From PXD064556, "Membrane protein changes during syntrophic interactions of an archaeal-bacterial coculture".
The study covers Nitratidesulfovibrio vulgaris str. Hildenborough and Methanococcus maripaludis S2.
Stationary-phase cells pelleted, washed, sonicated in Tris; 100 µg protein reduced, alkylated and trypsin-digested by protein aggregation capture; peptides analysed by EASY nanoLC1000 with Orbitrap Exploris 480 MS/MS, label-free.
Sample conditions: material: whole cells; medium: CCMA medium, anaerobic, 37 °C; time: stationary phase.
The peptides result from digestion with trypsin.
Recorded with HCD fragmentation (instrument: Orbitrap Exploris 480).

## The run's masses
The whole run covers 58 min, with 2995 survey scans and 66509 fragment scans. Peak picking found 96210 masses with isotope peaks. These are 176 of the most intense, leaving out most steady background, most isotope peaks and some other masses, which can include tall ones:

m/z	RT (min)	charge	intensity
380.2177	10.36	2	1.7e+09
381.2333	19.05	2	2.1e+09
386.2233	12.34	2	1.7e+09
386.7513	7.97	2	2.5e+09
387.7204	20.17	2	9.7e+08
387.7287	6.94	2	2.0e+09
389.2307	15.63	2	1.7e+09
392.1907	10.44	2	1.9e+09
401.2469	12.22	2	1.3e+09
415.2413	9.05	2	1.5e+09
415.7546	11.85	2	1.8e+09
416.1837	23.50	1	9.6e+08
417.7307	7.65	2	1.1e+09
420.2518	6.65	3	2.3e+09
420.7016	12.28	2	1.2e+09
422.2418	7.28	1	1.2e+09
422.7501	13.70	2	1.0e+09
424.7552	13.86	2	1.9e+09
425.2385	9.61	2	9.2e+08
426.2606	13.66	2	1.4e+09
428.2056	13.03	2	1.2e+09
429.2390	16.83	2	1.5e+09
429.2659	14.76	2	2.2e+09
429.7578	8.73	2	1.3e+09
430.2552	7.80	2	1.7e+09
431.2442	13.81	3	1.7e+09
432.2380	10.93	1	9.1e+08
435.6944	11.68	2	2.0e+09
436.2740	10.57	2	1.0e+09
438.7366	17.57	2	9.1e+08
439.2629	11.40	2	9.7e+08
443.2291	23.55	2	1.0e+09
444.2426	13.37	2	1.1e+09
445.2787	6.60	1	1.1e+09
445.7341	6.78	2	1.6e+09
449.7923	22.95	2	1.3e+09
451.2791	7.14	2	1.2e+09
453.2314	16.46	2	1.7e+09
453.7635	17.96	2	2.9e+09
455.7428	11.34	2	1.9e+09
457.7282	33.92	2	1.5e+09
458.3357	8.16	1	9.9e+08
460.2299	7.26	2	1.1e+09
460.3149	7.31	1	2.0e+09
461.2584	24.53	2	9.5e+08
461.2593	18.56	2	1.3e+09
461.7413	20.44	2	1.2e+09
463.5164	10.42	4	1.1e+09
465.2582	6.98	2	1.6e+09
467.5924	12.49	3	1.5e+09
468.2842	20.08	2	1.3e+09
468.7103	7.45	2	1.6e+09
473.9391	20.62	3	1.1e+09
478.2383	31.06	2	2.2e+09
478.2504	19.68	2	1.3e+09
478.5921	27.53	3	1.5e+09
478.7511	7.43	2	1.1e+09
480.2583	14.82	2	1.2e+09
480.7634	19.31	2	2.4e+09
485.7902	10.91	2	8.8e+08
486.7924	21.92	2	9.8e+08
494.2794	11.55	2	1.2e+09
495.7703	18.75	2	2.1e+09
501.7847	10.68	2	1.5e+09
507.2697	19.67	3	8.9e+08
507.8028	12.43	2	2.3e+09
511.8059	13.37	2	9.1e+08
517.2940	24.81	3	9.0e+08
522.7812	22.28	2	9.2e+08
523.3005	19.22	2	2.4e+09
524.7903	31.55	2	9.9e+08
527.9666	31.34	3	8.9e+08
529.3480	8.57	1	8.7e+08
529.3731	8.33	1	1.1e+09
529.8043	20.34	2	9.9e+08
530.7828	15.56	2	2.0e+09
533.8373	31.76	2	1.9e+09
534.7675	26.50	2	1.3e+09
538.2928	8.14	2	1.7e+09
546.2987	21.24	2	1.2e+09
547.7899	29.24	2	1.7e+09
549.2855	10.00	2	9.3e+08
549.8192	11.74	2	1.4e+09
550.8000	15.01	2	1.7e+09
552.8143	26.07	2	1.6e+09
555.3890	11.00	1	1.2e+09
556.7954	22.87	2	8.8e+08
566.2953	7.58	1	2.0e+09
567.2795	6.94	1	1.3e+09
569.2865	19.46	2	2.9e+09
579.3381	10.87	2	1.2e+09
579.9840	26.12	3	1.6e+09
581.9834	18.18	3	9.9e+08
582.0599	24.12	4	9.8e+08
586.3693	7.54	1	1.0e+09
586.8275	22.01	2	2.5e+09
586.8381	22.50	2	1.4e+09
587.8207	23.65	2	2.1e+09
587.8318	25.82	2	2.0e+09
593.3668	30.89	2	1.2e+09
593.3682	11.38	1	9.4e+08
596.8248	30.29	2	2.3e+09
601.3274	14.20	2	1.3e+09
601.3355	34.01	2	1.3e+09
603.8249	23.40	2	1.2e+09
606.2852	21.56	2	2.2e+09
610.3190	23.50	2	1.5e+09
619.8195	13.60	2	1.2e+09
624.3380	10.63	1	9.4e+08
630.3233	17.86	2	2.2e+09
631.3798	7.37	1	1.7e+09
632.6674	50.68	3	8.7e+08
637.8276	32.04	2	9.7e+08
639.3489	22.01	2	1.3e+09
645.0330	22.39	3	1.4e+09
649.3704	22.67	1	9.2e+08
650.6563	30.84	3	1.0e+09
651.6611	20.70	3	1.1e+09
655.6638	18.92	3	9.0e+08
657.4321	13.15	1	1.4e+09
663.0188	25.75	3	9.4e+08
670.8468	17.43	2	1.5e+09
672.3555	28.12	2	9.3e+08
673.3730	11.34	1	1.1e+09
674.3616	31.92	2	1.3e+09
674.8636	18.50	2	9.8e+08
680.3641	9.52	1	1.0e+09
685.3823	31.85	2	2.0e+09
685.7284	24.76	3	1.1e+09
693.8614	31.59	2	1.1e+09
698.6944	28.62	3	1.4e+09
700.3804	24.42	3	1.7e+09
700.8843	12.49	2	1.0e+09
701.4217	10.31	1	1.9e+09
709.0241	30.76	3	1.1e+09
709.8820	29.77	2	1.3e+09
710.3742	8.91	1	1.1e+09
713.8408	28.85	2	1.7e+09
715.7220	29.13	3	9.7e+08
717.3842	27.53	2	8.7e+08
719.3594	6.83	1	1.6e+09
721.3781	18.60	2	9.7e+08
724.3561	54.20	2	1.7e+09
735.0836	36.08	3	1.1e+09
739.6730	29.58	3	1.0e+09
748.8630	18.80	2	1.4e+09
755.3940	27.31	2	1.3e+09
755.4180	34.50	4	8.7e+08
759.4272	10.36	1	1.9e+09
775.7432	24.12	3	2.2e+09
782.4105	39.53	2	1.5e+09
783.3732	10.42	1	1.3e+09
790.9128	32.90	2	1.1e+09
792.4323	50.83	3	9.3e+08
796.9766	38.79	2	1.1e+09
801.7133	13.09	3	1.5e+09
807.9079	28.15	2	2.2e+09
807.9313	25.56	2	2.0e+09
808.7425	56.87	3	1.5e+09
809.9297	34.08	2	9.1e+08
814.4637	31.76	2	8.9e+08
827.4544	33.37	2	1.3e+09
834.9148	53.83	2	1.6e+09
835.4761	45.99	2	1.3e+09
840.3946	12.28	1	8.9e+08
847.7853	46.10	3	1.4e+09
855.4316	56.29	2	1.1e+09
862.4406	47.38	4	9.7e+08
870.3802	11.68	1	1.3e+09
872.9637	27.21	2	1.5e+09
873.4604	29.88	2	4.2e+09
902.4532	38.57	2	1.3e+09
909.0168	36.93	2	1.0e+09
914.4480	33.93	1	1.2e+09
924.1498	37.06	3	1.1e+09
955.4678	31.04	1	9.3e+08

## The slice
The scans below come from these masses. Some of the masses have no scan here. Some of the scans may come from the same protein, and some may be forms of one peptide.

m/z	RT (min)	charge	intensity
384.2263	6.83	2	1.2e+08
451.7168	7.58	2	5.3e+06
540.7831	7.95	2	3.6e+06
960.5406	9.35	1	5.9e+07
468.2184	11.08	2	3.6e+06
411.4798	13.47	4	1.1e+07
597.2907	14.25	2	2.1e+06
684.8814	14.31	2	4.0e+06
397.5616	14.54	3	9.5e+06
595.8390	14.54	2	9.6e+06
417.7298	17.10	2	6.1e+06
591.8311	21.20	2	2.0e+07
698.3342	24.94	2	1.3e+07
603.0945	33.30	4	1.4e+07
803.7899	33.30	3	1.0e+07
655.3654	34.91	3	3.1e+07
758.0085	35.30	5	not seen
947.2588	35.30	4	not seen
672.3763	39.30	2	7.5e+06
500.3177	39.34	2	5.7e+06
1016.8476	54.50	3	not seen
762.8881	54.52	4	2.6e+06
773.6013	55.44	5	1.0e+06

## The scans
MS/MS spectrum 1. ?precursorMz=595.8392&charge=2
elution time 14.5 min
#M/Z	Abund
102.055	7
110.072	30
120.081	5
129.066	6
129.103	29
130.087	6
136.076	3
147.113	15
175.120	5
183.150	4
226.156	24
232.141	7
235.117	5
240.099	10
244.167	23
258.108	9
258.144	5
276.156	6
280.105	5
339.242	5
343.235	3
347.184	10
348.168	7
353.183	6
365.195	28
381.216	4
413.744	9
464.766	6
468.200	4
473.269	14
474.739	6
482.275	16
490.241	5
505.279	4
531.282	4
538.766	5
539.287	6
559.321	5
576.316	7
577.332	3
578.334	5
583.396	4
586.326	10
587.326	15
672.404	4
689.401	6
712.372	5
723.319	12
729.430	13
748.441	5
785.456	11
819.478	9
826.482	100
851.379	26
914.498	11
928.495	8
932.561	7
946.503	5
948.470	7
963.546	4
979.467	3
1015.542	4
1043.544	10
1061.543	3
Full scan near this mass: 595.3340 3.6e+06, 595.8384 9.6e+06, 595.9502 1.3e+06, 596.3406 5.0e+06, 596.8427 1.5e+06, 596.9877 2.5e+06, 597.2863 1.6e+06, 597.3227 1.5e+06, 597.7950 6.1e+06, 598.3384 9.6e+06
Interpretation: LNHPGLVVEGR (very high, 99%)
From: Uncharacterized protein (DVU_1045, Q72D84, Nitratidesulfovibrio vulgaris)
Assignments: 102.055 (immonium E), 110.072 (immonium H), 175.120 (y1), 232.141 (y2), 347.184 (b3-H2O), 348.168 (b3-NH3), 365.195 (b3), 413.744 (y8 2+), 473.269 (y9-H2O 2+), 482.275 (y9 2+), 539.287 (y10 2+), 559.321 (y5), 587.326 (prec-NH3 2+), 672.404 (y6), 729.430 (y7), 826.482 (y8), 946.503 (y9-NH3), 963.546 (y9)

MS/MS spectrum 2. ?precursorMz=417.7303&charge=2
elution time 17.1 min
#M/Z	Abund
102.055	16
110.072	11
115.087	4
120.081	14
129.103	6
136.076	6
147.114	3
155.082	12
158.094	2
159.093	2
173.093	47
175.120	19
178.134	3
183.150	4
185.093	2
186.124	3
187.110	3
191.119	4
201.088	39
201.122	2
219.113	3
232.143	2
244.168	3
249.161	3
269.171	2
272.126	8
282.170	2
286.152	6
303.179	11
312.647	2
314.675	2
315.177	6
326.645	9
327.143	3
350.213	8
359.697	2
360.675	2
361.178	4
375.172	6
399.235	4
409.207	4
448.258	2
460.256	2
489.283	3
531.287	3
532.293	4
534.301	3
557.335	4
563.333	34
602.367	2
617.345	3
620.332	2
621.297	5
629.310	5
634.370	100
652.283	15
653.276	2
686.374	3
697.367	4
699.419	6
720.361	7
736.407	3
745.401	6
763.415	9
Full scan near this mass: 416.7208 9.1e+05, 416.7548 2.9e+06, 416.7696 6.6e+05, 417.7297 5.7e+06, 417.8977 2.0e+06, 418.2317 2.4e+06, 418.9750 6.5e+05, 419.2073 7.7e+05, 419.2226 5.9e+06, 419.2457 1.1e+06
Interpretation: AEAFLQR (very high, 98%)
From: Uncharacterized protein (DVU_1045, Q72D84, Nitratidesulfovibrio vulgaris)
Assignments: 102.055 (immonium E), 120.081 (immonium F), 158.094 (y1-NH3), 173.093 (a2), 175.120 (y1), 191.119 (internal-AF-CO), 201.088 (b2), 219.113 (internal-AF), 272.126 (b3), 282.170 (y4 2+), 286.152 (y2-NH3), 303.179 (y2), 399.235 (y3-NH3), 460.256 (internal-AFLQ), 563.333 (y4), 617.345 (y5-NH3), 634.370 (y5), 745.401 (y6-H2O), 763.415 (y6)

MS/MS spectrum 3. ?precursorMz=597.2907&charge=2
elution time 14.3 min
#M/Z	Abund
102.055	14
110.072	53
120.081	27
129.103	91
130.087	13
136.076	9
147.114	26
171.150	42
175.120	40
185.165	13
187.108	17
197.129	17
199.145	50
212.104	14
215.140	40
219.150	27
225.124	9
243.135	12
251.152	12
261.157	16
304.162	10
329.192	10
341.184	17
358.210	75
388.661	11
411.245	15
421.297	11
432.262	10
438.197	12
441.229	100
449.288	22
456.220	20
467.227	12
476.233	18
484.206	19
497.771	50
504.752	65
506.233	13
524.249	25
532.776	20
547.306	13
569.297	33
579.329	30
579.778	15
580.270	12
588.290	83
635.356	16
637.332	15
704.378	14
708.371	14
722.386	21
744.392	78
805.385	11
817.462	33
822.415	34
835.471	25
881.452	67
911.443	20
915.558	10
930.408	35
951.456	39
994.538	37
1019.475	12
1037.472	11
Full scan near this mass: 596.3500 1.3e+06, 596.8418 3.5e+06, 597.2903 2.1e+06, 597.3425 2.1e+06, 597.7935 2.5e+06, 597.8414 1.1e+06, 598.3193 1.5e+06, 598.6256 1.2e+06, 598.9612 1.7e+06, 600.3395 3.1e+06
Interpretation: NAPPAAMPDGPR (high, 90%)
From: Uncharacterized protein (DVU_1045, Q72D84, Nitratidesulfovibrio vulgaris)
Assignments: 175.120 (y1), 329.192 (y3), 456.220 (y9 2+), 504.752 (y10 2+), 524.249 (y5-NH3), 588.290 (prec-H2O 2+), 911.443 (y9), 1019.475 (b11)
Probable co-eluting peptide: VVIHGESLPNK [z=2] - 147.114 (y1), 199.145 (b2), 261.157 (y2), 358.210 (y3), 449.288 (b4), 635.356 (b6), 722.386 (b7), 744.392 (y7), 835.471 (b8), 881.452 (y8), 994.538 (y9)

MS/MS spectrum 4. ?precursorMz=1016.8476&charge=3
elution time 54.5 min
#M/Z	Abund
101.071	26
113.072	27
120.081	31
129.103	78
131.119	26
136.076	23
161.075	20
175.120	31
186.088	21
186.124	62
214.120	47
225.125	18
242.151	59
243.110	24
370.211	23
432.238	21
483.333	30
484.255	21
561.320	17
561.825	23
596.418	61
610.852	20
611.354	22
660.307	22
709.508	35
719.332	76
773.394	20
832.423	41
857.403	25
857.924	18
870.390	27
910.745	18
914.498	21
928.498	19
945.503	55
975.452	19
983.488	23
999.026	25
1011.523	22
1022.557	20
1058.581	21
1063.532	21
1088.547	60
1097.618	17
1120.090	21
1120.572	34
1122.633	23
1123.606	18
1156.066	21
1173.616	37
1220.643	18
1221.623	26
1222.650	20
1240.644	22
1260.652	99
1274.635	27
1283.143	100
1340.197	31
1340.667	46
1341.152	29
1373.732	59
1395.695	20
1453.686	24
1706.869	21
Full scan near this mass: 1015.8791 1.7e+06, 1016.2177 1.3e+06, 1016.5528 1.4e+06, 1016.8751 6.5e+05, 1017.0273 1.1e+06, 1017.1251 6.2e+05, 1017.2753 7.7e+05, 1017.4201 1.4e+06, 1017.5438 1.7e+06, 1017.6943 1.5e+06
Interpretation: LQQNPNDLEALVFLGEHFLGHEDWAR (high, 90%)
From: Uncharacterized protein (DVU_1045, Q72D84, Nitratidesulfovibrio vulgaris)
Assignments: 101.071 (immonium Q), 120.081 (immonium F), 175.120 (y1), 225.125 (b2-NH3), 242.151 (b2), 370.211 (b3), 432.238 (y3), 484.255 (b4), 870.390 (y7), 1063.532 (y18 2+), 1274.635 (y22-NH3 2+), 1283.143 (y22 2+), 1453.686 (y12)
Probable co-eluting peptide: NVLDSMISDILISQEAER [z=2] - 214.120 (b2), 660.307 (b6), 719.332 (y6), 773.394 (b7), 832.423 (y7), 945.503 (y8), 975.452 (b9), 1173.616 (y10), 1260.652 (y11), 1373.732 (y12)

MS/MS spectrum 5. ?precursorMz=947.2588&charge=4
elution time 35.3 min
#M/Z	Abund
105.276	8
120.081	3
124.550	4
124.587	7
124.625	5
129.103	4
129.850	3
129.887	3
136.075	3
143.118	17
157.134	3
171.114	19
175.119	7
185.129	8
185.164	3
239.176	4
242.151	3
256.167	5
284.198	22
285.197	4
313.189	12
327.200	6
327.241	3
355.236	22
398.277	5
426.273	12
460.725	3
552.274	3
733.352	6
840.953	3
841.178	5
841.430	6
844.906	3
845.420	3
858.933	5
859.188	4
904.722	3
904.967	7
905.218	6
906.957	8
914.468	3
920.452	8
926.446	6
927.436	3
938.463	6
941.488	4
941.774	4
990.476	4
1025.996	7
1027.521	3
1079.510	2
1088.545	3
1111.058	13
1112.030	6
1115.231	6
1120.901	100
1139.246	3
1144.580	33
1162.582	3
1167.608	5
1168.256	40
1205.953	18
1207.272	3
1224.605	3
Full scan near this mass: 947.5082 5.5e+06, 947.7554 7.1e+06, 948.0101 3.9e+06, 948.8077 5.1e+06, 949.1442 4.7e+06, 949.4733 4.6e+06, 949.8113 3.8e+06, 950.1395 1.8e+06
Interpretation: AVIAAPTEGRPLYLLGIAQYHREQFAPAAETFER (high, 90%)
From: Uncharacterized protein (DVU_1045, Q72D84, Nitratidesulfovibrio vulgaris)
Assignments: 120.081 (immonium F), 136.075 (immonium Y), 143.118 (a2), 157.134 (internal-IA-CO), 171.114 (b2), 175.119 (y1), 185.129 (internal-IA), 242.151 (internal-GIA), 256.167 (internal-IAA), 284.198 (b3), 313.189 (internal-IAQ), 327.241 (a4), 355.236 (b4), 398.277 (a5), 426.273 (b5), 460.725 (y8 2+), 552.274 (y4), 844.906 (y14 2+), 904.722 (y32 4+), 904.967 (y32 4+ iso1), 905.218 (y32 4+ iso2), 920.452 (y8), 926.446 (y15 2+), 990.476 (y16 2+), 1025.996 (y17 2+), 1088.545 (y28 3+), 1111.058 (y19 2+), 1120.901 (y29 3+), 1144.580 (y30 3+), 1168.256 (y31 3+), 1205.953 (y32 3+)

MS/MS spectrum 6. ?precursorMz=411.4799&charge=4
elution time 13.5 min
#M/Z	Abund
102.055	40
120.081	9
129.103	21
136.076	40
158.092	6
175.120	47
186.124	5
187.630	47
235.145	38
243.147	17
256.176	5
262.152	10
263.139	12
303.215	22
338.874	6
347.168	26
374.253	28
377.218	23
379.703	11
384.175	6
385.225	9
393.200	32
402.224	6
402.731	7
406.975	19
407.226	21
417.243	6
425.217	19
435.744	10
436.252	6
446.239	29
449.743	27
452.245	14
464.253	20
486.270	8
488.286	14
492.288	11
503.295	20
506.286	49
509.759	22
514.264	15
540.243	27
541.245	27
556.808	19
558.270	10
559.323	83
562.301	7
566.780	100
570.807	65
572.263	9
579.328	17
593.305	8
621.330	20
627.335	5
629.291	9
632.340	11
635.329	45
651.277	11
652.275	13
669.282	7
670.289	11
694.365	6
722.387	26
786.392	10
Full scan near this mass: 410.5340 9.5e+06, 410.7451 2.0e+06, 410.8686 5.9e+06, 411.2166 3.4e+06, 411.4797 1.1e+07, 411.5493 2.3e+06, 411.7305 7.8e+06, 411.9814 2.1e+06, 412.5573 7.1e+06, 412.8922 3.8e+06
Interpretation: RVEEDRILEEAKR (very high, 99%)
From: Single-stranded-DNA-specific exonuclease RecJ (recJ, Q72DM5, Nitratidesulfovibrio vulgaris)
Assignments: 102.055 (immonium E), 120.081 (b2-NH3 2+), 158.092 (y1-NH3), 175.120 (y1), 187.630 (y3 2+), 243.147 (y4-H2O 2+), 256.176 (b2), 303.215 (y2), 338.874 (y8 3+), 374.253 (y3), 377.218 (y9 3+), 385.225 (b3), 393.200 (b6 2+), 406.975 (prec-H2O 4+), 407.226 (prec-NH3 4+), 449.743 (b7 2+), 486.270 (y4-NH3), 503.295 (y4), 506.286 (b8 2+), 514.264 (b4), 556.808 (y9-NH3 2+), 570.807 (b9 2+), 621.330 (y10-NH3 2+), 629.291 (b5), 632.340 (y5), 635.329 (b10 2+), 694.365 (y11 2+)
Probable co-eluting peptide: KFTSPEDYSR [z=3] - 262.152 (y2), 425.217 (y3), 464.253 (b4), 540.243 (y4), 669.282 (y5)

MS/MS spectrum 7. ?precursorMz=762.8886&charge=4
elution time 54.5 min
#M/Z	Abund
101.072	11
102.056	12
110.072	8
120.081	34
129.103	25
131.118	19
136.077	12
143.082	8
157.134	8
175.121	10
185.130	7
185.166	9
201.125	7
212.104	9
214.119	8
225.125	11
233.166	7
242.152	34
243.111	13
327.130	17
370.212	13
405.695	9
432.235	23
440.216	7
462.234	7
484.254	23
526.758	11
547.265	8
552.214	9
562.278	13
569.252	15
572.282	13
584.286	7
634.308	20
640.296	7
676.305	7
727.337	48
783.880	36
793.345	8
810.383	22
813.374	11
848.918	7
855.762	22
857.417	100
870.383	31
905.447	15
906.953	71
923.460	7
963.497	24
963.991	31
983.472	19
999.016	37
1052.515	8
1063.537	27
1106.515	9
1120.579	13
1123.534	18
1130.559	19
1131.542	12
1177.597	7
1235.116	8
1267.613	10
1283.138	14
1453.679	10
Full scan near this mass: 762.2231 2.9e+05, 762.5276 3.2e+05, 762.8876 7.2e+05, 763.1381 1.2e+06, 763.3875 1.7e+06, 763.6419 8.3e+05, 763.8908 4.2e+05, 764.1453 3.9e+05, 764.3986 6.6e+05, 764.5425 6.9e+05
The same neutral mass as scan 4, in a different charge state and at about the same time. The peaks in common include that scan's b3, b4, y1, y3, y7, y12, y18 2+ and y22 2+.
Interpretation: LQQNPNDLEALVFLGEHFLGHEDWAR (very high, 99%)
From: Uncharacterized protein (DVU_1045, Q72D84, Nitratidesulfovibrio vulgaris)
Assignments: 101.072 (immonium Q), 102.056 (immonium E), 110.072 (immonium H), 120.081 (immonium F), 157.134 (internal-AL-CO), 175.121 (y1), 185.130 (internal-AL), 212.104 (internal-NP), 225.125 (b2-NH3), 242.152 (b2), 243.111 (internal-QN), 327.130 (internal-PND), 370.212 (b3), 432.235 (y3), 440.216 (internal-PNDL), 484.254 (b4), 547.265 (y4), 634.308 (y10 2+), 640.296 (internal-PNDLEA), 676.305 (y5), 727.337 (y12 2+), 783.880 (y13 2+), 793.345 (b7-NH3), 810.383 (b7), 813.374 (y6), 848.918 (y14-NH3 2+), 855.762 (y22 3+), 857.417 (y14 2+), 870.383 (y7), 905.447 (b8-H2O), 906.953 (y15 2+), 923.460 (b8), 963.497 (y16 2+), 963.991 (y16 2+ iso1), 983.472 (y8), 999.016 (y17 2+), 1052.515 (b9), 1063.537 (y18 2+), 1106.515 (b10-NH3), 1123.534 (b10), 1130.559 (y9), 1177.597 (y20 2+), 1267.613 (y10), 1283.138 (y22 2+), 1453.679 (y12)

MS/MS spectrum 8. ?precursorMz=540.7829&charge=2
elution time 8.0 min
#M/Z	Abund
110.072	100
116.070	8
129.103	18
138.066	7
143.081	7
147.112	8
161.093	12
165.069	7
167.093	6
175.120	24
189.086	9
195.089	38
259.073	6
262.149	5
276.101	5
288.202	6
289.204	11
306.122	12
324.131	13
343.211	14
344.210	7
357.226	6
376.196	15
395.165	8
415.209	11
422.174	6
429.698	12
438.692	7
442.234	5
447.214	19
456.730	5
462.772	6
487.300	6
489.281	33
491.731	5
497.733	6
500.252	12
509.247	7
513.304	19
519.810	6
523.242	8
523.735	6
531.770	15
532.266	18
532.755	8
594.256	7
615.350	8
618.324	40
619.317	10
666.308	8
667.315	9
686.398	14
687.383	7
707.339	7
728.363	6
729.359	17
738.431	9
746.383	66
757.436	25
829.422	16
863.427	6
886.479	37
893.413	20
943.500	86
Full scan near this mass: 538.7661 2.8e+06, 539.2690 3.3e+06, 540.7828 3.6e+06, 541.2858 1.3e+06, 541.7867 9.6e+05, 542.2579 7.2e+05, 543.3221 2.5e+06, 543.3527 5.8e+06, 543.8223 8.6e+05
Interpretation: HGEAAQLAQR (very high, 99%)
From: Single-stranded-DNA-specific exonuclease RecJ (recJ, Q72DM5, Nitratidesulfovibrio vulgaris)
Assignments: 110.072 (immonium H), 143.081 (internal-AA), 167.093 (a2), 175.120 (y1), 195.089 (b2), 306.122 (b3-H2O), 324.131 (b3), 395.165 (b4), 487.300 (y4), 532.266 (prec-NH3 2+), 686.398 (y6), 757.436 (y7), 886.479 (y8), 943.500 (y9)

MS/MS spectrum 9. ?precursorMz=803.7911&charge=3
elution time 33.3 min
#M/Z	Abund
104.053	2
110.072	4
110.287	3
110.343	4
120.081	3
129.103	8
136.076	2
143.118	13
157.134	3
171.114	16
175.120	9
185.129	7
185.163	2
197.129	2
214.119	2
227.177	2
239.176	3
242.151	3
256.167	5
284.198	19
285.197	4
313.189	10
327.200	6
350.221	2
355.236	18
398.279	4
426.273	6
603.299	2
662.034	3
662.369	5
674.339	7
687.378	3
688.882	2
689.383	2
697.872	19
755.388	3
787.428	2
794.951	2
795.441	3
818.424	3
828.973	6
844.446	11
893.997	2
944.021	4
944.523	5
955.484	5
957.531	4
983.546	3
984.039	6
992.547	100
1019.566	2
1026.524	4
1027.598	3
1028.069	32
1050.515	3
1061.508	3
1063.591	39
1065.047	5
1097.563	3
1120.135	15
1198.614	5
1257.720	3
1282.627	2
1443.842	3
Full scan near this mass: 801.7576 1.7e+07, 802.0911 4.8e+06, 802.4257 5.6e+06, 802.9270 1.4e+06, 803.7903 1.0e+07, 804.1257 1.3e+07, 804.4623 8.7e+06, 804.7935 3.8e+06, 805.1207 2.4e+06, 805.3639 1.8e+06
Compared with scan 5, the neutral mass is about 1376.65 Da lighter. Shared peaks include scan 5's b2, b3, b4, b5 and y1.
Interpretation: AVIAAPTEGRPLYLLGIAQYHR (very high, 99%)
From: Uncharacterized protein (DVU_1045, Q72D84, Nitratidesulfovibrio vulgaris)
Assignments: 110.072 (immonium H), 136.076 (immonium Y), 143.118 (a2), 157.134 (internal-IA-CO), 171.114 (b2), 175.120 (y1), 185.129 (internal-IA), 227.177 (internal-LL), 242.151 (internal-GIA), 256.167 (internal-IAA), 284.198 (b3), 313.189 (internal-IAQ), 355.236 (b4), 398.279 (a5), 426.273 (b5), 603.299 (y4), 674.339 (y5), 787.428 (y6), 828.973 (y14 2+), 844.446 (y7), 944.021 (y16 2+), 944.523 (y16 2+ iso1), 957.531 (y8), 983.546 (y17-H2O 2+), 984.039 (y17-NH3 2+), 992.547 (y17 2+), 1028.069 (y18 2+), 1063.591 (b11), 1120.135 (y20 2+)

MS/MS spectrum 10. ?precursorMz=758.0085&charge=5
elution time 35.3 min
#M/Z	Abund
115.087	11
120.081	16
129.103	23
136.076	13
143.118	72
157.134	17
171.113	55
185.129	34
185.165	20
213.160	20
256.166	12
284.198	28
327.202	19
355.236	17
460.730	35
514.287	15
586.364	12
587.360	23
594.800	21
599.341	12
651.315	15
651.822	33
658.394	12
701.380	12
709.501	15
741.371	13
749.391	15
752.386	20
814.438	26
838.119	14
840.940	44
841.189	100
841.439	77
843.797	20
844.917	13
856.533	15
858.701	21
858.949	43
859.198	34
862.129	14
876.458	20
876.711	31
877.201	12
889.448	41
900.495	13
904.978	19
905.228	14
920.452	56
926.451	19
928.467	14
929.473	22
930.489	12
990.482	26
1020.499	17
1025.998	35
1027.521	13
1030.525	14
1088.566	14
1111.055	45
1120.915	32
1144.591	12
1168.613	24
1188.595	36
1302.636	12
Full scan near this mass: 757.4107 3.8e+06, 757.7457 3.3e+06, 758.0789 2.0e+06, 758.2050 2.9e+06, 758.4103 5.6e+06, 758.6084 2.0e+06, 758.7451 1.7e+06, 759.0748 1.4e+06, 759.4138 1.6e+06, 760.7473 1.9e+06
Same neutral mass as scan 5, at another charge and at about the same time. Shared peaks include that scan's y14 2+, y15 2+, y16 2+, y17 2+, y19 2+, y28 3+, y29 3+ and y30 3+.
Interpretation: AVIAAPTEGRPLYLLGIAQYHREQFAPAAETFER (high, 90%)
From: Uncharacterized protein (DVU_1045, Q72D84, Nitratidesulfovibrio vulgaris)
Assignments: 120.081 (immonium F), 136.076 (immonium Y), 143.118 (a2), 171.113 (b2), 256.166 (internal-IAA), 284.198 (b3), 355.236 (b4), 460.730 (y8 2+), 844.917 (y14 2+), 920.452 (y8), 926.451 (y15 2+), 990.482 (y16 2+), 1025.998 (y17 2+), 1088.566 (y28 3+), 1111.055 (y19 2+), 1120.915 (y29 3+), 1144.591 (y30 3+)

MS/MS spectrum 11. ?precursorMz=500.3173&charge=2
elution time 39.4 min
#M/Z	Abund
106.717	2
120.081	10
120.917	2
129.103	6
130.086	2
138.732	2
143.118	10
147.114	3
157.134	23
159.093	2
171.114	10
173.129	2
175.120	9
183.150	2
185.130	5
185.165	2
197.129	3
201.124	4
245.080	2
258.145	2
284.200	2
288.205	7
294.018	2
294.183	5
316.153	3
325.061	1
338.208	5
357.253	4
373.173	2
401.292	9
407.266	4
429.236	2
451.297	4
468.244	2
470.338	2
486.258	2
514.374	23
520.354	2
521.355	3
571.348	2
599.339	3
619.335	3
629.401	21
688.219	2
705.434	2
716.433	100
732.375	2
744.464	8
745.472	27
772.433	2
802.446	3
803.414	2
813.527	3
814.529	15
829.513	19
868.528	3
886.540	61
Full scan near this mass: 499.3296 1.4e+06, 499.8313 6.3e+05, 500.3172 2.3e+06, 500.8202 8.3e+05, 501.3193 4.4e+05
Interpretation: LGISDLLLR (very high, 99%)
From: Single-stranded-DNA-specific exonuclease RecJ (recJ, Q72DM5, Nitratidesulfovibrio vulgaris)
Assignments: 143.118 (a2), 171.114 (b2), 173.129 (internal-IS-CO), 175.120 (y1), 201.124 (internal-IS), 258.145 (internal-GIS), 284.200 (b3), 288.205 (y2), 316.153 (internal-ISD), 373.173 (internal-GISD), 401.292 (y3), 429.236 (internal-ISDL), 468.244 (b5-H2O), 486.258 (b5), 514.374 (y4), 571.348 (a6), 599.339 (b6), 629.401 (y5), 716.433 (y6), 829.513 (y7), 868.528 (y8-H2O), 886.540 (y8)

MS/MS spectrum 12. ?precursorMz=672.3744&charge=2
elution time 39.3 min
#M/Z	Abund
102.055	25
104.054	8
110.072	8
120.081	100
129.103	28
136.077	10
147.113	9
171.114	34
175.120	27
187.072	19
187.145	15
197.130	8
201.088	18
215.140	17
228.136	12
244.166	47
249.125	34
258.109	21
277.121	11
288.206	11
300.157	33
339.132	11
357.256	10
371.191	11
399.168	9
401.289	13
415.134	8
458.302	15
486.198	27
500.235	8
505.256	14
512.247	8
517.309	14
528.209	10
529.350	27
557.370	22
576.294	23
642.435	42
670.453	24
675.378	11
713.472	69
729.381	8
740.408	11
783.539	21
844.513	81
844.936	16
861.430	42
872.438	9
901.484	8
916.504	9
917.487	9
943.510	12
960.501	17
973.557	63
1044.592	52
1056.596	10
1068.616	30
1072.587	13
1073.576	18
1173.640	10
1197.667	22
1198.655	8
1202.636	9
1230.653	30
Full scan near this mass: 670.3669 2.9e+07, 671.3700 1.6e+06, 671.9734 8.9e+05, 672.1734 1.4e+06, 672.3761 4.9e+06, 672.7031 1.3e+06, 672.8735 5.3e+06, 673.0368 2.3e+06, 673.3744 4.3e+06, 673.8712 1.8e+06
Interpretation: LGEAEMALQLLR (very high, 99%)
From: Single-stranded-DNA-specific exonuclease RecJ (recJ, Q72DM5, Nitratidesulfovibrio vulgaris)
Assignments: 102.055 (immonium E), 104.054 (immonium M), 171.114 (b2), 175.120 (y1), 258.109 (internal-GEA), 288.206 (y2), 300.157 (b3), 371.191 (b4), 401.289 (y3), 500.235 (b5), 529.350 (y4), 642.435 (y5), 713.472 (y6), 844.513 (y7), 973.557 (y8), 1044.592 (y9), 1173.640 (y10), 1230.653 (y11)
Probable co-eluting peptide: LTISGVDKELVGEVAAQMR [z=3] - 215.140 (b2), 505.256 (y4), 576.294 (y5), 861.430 (y8), 943.510 (b9), 960.501 (y9), 1056.596 (b10)

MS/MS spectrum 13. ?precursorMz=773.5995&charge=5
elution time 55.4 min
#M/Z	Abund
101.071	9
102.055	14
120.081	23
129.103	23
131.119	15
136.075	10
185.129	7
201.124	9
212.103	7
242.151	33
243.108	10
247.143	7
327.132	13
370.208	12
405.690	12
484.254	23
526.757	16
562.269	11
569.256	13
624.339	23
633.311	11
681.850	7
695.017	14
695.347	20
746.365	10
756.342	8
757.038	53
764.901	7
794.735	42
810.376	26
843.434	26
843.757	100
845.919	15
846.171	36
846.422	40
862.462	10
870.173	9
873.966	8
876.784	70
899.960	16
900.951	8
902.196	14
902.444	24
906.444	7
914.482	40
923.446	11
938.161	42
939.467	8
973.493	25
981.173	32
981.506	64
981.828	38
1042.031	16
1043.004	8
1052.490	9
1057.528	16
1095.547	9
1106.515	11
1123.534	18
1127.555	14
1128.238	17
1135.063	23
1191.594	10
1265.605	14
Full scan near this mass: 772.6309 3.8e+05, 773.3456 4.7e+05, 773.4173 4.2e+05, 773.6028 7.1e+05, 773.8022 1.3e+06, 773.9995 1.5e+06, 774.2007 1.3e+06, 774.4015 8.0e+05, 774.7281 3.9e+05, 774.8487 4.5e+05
Compared with scan 7, this peptide measures about 815.44 Da heavier. Shared peaks include scan 7's b2, b3, b4, b7, b8 and b10. Shifted by that mass, divided by the ion's charge: scan 7's y10 2+ to 1042.031 (y17 2+ here), y12 2+ to 1135.063 (y19 2+ here), y13 2+ to 1191.594 (y20 2+ here), y22 3+ to 1127.555 (y29 3+ here).
Interpretation: LQQNPNDLEALVFLGEHFLGHEDWARAEAFLQR (very high, 99%)
From: Uncharacterized protein (DVU_1045, Q72D84, Nitratidesulfovibrio vulgaris)
Assignments: 101.071 (immonium Q), 102.055 (immonium E), 120.081 (immonium F), 185.129 (internal-AL), 212.103 (internal-NP), 242.151 (b2), 243.108 (internal-QN), 247.143 (internal-VF), 327.132 (internal-PND), 370.208 (b3), 484.254 (b4), 569.256 (internal-PNDLE), 624.339 (y10 2+), 681.850 (y11 2+), 695.017 (y17 3+), 695.347 (b6), 746.365 (y12 2+), 757.038 (y19 3+), 794.735 (y20 3+), 810.376 (b7), 843.757 (y21 3+), 876.784 (y22 3+), 899.960 (y15 2+), 906.444 (b8-NH3), 914.482 (y23 3+), 923.446 (b8), 938.161 (y24 3+), 973.493 (y16 2+), 981.173 (y25 3+), 981.506 (y25 3+ iso1), 1042.031 (y17 2+), 1052.490 (b9), 1095.547 (a10), 1106.515 (b10-NH3), 1123.534 (b10), 1127.555 (y29 3+), 1135.063 (y19 2+), 1191.594 (y20 2+)

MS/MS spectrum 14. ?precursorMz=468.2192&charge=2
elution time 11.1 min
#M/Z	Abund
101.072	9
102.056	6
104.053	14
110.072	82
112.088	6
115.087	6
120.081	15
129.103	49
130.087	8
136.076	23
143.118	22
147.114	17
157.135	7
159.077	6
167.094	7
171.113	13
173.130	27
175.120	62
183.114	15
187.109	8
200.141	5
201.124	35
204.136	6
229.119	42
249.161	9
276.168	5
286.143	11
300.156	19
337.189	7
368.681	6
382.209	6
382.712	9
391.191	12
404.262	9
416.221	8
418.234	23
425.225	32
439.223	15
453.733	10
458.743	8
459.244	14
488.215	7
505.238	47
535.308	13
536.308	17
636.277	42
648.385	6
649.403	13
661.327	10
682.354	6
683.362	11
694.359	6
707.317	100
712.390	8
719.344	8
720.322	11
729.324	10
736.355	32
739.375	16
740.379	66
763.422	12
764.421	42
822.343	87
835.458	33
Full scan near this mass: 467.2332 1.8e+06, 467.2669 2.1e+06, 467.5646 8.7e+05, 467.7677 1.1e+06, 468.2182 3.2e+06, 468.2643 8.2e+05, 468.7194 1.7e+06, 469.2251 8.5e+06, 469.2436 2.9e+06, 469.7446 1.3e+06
Interpretation: LDAMNTDR (very high, 99%)
From: Single-stranded-DNA-specific exonuclease RecJ (recJ, Q72DM5, Nitratidesulfovibrio vulgaris)
Assignments: 104.053 (immonium M), 112.088 (immonium R-NH3), 175.120 (y1), 201.124 (a2), 229.119 (b2), 300.156 (b3), 391.191 (y3), 488.215 (y4-NH3), 505.238 (y4), 636.277 (y5), 707.317 (y6), 822.343 (y7)

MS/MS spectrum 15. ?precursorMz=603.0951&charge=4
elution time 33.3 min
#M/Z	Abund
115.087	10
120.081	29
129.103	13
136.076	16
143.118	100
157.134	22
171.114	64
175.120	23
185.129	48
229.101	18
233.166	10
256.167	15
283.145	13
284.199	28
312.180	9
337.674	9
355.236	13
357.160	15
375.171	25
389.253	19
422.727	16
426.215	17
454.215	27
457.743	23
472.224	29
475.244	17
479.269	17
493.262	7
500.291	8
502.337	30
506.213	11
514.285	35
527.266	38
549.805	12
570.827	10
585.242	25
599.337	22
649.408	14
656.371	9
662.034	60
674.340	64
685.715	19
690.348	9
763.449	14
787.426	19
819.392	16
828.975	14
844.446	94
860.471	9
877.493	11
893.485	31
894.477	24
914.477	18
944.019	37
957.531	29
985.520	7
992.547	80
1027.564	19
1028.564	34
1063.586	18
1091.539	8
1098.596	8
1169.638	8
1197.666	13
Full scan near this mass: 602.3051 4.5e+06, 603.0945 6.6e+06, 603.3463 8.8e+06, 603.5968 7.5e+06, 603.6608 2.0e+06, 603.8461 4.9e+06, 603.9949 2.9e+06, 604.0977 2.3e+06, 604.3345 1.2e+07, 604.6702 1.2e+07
Same neutral mass as scan 9, in a different charge state and at about the same time. Shared peaks include scan 9's y1, y5, y6, y7, y8, y14 2+, y16 2+ and y17 2+.
Interpretation: AVIAAPTEGRPLYLLGIAQYHR (very high, 99%)
From: Uncharacterized protein (DVU_1045, Q72D84, Nitratidesulfovibrio vulgaris)
Assignments: 136.076 (immonium Y), 143.118 (a2), 157.134 (internal-IA-CO), 171.114 (b2), 175.120 (y1), 185.129 (internal-IA), 256.167 (internal-IAA), 284.199 (b3), 312.180 (y2), 337.674 (y5 2+), 355.236 (b4), 422.727 (y7 2+), 475.244 (y3), 479.269 (y8 2+), 662.034 (y17 3+), 674.340 (y5), 685.715 (y18 3+), 787.426 (y6), 828.975 (y14 2+), 844.446 (y7), 944.019 (y16 2+), 957.531 (y8), 992.547 (y17 2+), 1063.586 (b11)

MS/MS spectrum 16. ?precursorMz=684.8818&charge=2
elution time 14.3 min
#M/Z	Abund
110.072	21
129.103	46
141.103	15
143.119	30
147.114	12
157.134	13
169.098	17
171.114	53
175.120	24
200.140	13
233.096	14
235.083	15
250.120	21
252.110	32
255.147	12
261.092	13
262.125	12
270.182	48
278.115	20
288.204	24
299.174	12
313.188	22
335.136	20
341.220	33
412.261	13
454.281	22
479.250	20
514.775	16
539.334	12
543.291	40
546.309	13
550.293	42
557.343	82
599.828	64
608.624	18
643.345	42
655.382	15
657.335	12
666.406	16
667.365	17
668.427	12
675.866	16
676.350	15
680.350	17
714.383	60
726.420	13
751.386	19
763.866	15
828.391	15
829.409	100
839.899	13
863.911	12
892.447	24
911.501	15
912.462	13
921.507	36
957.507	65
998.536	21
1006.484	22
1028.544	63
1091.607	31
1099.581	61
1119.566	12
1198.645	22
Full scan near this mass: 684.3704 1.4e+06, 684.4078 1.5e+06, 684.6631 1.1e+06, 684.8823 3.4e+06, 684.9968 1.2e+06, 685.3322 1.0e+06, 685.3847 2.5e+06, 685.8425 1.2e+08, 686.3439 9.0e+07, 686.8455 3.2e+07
Interpretation: AVVAAKDAPEELR (very high, 99%)
From: Uncharacterized protein (DVU_1045, Q72D84, Nitratidesulfovibrio vulgaris)
Assignments: 141.103 (internal-AP-CO), 143.119 (a2), 169.098 (internal-AP), 171.114 (b2), 175.120 (y1), 200.140 (internal-AK), 270.182 (b3), 288.204 (y2), 341.220 (b4), 412.261 (b5), 514.775 (y9 2+), 550.293 (y10 2+), 599.828 (y11 2+), 643.345 (y5), 655.382 (b7), 714.383 (y6), 726.420 (b8), 829.409 (y7), 957.507 (y8), 1028.544 (y9), 1099.581 (y10), 1198.645 (y11)

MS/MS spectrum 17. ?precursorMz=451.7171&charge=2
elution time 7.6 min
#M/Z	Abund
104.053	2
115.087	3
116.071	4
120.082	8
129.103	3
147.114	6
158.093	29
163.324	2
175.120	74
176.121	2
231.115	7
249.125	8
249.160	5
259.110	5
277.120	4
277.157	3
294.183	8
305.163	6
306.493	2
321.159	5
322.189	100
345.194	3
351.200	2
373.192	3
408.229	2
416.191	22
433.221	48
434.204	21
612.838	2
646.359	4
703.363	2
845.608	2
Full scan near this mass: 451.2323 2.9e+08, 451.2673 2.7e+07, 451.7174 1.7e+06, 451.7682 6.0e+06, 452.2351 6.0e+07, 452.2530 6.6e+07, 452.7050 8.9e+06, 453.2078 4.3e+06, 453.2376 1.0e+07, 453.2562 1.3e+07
Interpretation: unidentified

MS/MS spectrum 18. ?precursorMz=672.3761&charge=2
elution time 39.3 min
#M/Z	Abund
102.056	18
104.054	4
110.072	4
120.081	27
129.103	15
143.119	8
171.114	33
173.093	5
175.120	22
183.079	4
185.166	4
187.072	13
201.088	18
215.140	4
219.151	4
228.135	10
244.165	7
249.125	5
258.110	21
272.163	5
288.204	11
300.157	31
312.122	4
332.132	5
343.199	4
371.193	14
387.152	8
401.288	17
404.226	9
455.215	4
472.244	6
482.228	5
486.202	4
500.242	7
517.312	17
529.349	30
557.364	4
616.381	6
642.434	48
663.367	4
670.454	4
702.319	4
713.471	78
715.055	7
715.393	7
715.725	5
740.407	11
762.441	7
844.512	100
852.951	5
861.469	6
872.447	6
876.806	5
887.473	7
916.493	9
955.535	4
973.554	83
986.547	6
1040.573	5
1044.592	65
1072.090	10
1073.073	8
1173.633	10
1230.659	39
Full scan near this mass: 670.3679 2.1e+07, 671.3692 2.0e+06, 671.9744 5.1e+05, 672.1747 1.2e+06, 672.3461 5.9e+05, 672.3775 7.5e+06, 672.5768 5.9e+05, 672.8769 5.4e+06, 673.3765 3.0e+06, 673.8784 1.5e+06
Same precursor as scan 12 and at about the same time. Shared peaks include that scan's y4, y5, y6, y7, y8, y9, y10 and y11.
Interpretation: LGEAEMALQLLR (very high, 99%)
From: Single-stranded-DNA-specific exonuclease RecJ (recJ, Q72DM5, Nitratidesulfovibrio vulgaris)
Assignments: 102.056 (immonium E), 104.054 (immonium M), 143.119 (a2), 171.114 (b2), 173.093 (internal-EA-CO), 175.120 (y1), 183.079 (internal-EA-H2O), 187.072 (internal-GE), 201.088 (internal-EA), 258.110 (internal-GEA), 272.163 (a3), 288.204 (y2), 300.157 (b3), 332.132 (internal-AEM), 343.199 (a4), 371.193 (b4), 387.152 (internal-GEAE), 401.288 (y3), 472.244 (a5), 482.228 (b5-H2O), 500.242 (b5), 529.349 (y4), 642.434 (y5), 663.367 (prec-H2O 2+), 702.319 (b7), 713.471 (y6), 844.512 (y7), 973.554 (y8), 1044.592 (y9), 1173.633 (y10), 1230.659 (y11)

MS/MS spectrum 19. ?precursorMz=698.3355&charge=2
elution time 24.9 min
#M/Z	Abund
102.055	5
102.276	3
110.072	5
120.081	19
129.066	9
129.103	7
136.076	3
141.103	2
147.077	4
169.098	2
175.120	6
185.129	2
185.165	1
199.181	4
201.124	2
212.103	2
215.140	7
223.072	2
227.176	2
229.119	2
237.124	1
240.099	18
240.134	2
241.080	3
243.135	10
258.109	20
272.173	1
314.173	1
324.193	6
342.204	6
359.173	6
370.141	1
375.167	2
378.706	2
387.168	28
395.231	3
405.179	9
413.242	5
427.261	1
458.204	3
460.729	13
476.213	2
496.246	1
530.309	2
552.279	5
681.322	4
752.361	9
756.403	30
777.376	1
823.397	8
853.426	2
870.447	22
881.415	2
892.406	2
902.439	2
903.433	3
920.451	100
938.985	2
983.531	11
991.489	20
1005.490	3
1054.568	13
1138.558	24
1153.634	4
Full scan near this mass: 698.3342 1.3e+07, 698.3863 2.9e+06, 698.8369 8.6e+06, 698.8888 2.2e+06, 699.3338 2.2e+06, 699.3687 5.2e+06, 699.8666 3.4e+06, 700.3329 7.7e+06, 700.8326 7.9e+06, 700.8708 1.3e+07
Against scan 5, the neutral mass is about 2390.35 Da lighter. Recurring here: that scan's y1, y4, y8 and y8 2+.
Interpretation: EQFAPAAETFER (very high, 99%)
From: Uncharacterized protein (DVU_1045, Q72D84, Nitratidesulfovibrio vulgaris)
Assignments: 102.055 (a1), 120.081 (immonium F), 141.103 (internal-AP-CO), 169.098 (internal-AP), 175.120 (y1), 240.099 (b2-H2O), 240.134 (internal-APA), 241.080 (b2-NH3), 258.109 (b2), 387.168 (b3-H2O), 405.179 (b3), 458.204 (b4-H2O), 460.729 (y8 2+), 476.213 (b4), 496.246 (y9 2+), 552.279 (y4), 681.322 (y5), 752.361 (y6), 823.397 (y7), 902.439 (y8-H2O), 920.451 (y8), 991.489 (y9), 1138.558 (y10)
Probable co-eluting peptide: ELVALNPEVQGAR [z=2] - 243.135 (b2), 342.204 (b3), 413.242 (b4), 530.309 (y5), 756.403 (y7), 870.447 (y8), 983.531 (y9), 1054.568 (y10), 1153.634 (y11)

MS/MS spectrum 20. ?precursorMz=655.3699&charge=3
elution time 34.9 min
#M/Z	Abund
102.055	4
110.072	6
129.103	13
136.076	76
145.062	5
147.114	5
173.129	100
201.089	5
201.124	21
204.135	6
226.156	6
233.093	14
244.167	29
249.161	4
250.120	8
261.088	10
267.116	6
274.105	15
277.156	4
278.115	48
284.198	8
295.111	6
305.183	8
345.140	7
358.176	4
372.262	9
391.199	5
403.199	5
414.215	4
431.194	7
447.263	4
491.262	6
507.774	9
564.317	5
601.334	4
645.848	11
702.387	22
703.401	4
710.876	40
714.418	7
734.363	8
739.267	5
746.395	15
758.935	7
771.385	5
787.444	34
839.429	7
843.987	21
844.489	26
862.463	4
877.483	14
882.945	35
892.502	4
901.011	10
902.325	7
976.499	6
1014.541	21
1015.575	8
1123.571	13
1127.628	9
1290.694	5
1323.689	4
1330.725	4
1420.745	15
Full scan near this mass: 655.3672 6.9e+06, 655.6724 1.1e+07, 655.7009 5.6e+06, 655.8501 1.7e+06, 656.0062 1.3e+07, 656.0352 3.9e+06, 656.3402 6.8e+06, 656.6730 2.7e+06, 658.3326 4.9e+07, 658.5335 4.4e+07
Interpretation: YNLGLLYLHYLNDKPK (high, 90%)
From: Uncharacterized protein (DVU_1045, Q72D84, Nitratidesulfovibrio vulgaris)
Assignments: 110.072 (immonium H), 129.103 (y1-H2O), 136.076 (immonium Y), 147.114 (y1), 226.156 (y2-H2O), 244.167 (y2), 249.161 (internal-LY-CO), 250.120 (a2), 261.088 (b2-NH3), 277.156 (internal-LY), 278.115 (b2), 284.198 (internal-LGL), 358.176 (internal-NDK), 372.262 (y3), 391.199 (b3), 414.215 (internal-YLH), 431.194 (b4-NH3), 447.263 (internal-GLLY), 507.774 (y8 2+), 564.317 (y9 2+), 601.334 (y5), 645.848 (y10 2+), 702.387 (y11 2+), 714.418 (y6), 758.935 (y12 2+), 787.444 (y13 2+), 843.987 (y14 2+), 844.489 (y14 2+ iso1), 877.483 (y7), 892.502 (y15-NH3 2+), 901.011 (y15 2+), 1014.541 (y8), 1127.628 (y9), 1290.694 (y10)
Probable co-eluting peptide: SISGEAPSIFNKGWWTGK [z=3] - 201.124 (b2), 204.135 (y2), 305.183 (y3), 491.262 (y4), 734.363 (y6), 862.463 (y7), 976.499 (y8), 1123.571 (y9), 1323.689 (y11), 1420.745 (y12)

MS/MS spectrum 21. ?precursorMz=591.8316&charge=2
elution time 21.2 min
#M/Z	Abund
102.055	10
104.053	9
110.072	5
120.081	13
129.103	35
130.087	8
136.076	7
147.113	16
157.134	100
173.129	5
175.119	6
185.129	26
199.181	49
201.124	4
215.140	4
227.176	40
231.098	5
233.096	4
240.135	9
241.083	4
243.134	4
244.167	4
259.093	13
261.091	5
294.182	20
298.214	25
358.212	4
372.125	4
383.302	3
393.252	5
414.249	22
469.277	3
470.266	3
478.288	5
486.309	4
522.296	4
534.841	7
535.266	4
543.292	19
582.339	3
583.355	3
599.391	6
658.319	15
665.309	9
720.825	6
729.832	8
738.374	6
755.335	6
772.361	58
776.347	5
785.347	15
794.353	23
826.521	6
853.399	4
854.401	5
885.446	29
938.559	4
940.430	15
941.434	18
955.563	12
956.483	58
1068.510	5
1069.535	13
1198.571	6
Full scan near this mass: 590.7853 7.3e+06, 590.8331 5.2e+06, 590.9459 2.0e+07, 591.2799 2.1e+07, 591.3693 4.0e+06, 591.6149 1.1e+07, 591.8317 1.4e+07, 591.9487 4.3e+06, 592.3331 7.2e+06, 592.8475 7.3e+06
Interpretation: LLAINDEPAAR (very high, 99%)
From: Uncharacterized protein (DVU_1045, Q72D84, Nitratidesulfovibrio vulgaris)
Assignments: 102.055 (immonium E), 175.119 (y1), 199.181 (a2), 227.176 (b2), 240.135 (internal-PAA), 298.214 (b3), 414.249 (y4), 543.292 (y5), 658.319 (y6), 755.335 (y7-NH3), 772.361 (y7), 885.446 (y8), 956.483 (y9)
Probable co-eluting peptide: AIEEMEKSDSEEVFK [z=3] - 147.113 (y1), 185.129 (b2), 294.182 (y2), 393.252 (y3), 522.296 (y4), 738.374 (y6), 853.399 (y7), 940.430 (y8)

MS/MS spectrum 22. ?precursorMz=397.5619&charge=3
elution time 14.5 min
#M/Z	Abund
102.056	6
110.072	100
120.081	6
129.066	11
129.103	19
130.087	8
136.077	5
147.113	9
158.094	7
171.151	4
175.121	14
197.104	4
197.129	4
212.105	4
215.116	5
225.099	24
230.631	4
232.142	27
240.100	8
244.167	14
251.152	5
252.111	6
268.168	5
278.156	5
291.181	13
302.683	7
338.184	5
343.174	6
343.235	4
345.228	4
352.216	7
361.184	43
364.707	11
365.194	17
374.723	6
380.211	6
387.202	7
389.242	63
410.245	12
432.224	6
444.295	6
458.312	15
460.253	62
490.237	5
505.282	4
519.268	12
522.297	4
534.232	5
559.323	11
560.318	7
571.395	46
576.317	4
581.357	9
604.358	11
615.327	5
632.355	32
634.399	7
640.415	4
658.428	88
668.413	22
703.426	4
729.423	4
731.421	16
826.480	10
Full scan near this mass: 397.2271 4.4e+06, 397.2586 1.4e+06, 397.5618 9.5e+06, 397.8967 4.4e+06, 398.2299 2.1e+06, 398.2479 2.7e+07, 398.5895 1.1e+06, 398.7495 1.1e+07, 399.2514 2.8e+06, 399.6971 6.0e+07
Same neutral mass as scan 1, in a different charge state and at about the same time. Recurring here: that scan's b3, y1, y2, y5, y7 and y8.
Interpretation: LNHPGLVVEGR (very high, 99%)
From: Uncharacterized protein (DVU_1045, Q72D84, Nitratidesulfovibrio vulgaris)
Assignments: 102.056 (immonium E), 110.072 (immonium H), 158.094 (y1-NH3), 175.121 (y1), 215.116 (y2-NH3), 230.631 (y4 2+), 232.142 (y2), 252.111 (internal-NH), 268.168 (internal-PGL), 343.174 (y3-H2O), 361.184 (y3), 365.194 (b3), 460.253 (y4), 519.268 (b5), 559.323 (y5), 604.358 (a6), 615.327 (b6-NH3), 632.355 (b6), 703.426 (a7), 729.423 (y7), 731.421 (b7), 826.480 (y8)
Probable co-eluting peptide: HSILLGR [z=2] - 225.099 (b2), 338.184 (b3), 345.228 (y3), 458.312 (y4), 571.395 (y5), 658.428 (y6)

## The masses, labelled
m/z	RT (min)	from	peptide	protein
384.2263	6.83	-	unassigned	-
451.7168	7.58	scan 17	unassigned	-
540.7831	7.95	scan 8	HGEAAQLAQR	recJ
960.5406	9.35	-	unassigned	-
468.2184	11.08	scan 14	LDAMNTDR	recJ
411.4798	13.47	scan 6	RVEEDRILEEAKR	recJ
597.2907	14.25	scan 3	NAPPAAMPDGPR	Uncharacterized protein (Q72D84)
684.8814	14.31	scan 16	AVVAAKDAPEELR	Uncharacterized protein (Q72D84)
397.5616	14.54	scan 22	LNHPGLVVEGR	Uncharacterized protein (Q72D84)
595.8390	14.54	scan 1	LNHPGLVVEGR	Uncharacterized protein (Q72D84)
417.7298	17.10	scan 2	AEAFLQR	Uncharacterized protein (Q72D84)
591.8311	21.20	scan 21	LLAINDEPAAR	Uncharacterized protein (Q72D84)
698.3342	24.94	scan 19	EQFAPAAETFER	Uncharacterized protein (Q72D84)
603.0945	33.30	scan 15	AVIAAPTEGRPLYLLGIAQYHR	Uncharacterized protein (Q72D84)
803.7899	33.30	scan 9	AVIAAPTEGRPLYLLGIAQYHR	Uncharacterized protein (Q72D84)
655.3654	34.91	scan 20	YNLGLLYLHYLNDKPK	Uncharacterized protein (Q72D84)
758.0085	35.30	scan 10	AVIAAPTEGRPLYLLGIAQYHREQFAPAAETFER	Uncharacterized protein (Q72D84)
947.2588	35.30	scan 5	AVIAAPTEGRPLYLLGIAQYHREQFAPAAETFER	Uncharacterized protein (Q72D84)
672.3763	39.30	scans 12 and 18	LGEAEMALQLLR	recJ
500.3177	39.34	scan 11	LGISDLLLR	recJ
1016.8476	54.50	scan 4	LQQNPNDLEALVFLGEHFLGHEDWAR	Uncharacterized protein (Q72D84)
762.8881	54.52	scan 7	LQQNPNDLEALVFLGEHFLGHEDWAR	Uncharacterized protein (Q72D84)
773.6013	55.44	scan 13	LQQNPNDLEALVFLGEHFLGHEDWARAEAFLQR	Uncharacterized protein (Q72D84)

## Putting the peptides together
- Scans 1, 2, 3, 4, 5, 7, 9, 10, 13, 15, 16, 19, 20, 21 and 22: 11 peptides of Uncharacterized protein (DVU_1045, Q72D84, Nitratidesulfovibrio vulgaris). These scans cover residues 6-17, 40-50, 73-166 and 173-185 of its 198 residues.
- Scans 6, 8, 11, 12, 14 and 18: 5 peptides of Single-stranded-DNA-specific exonuclease RecJ (recJ, Q72DM5, Nitratidesulfovibrio vulgaris). These scans cover residues 24-32, 296-307 and 311-341 of its 571 residues.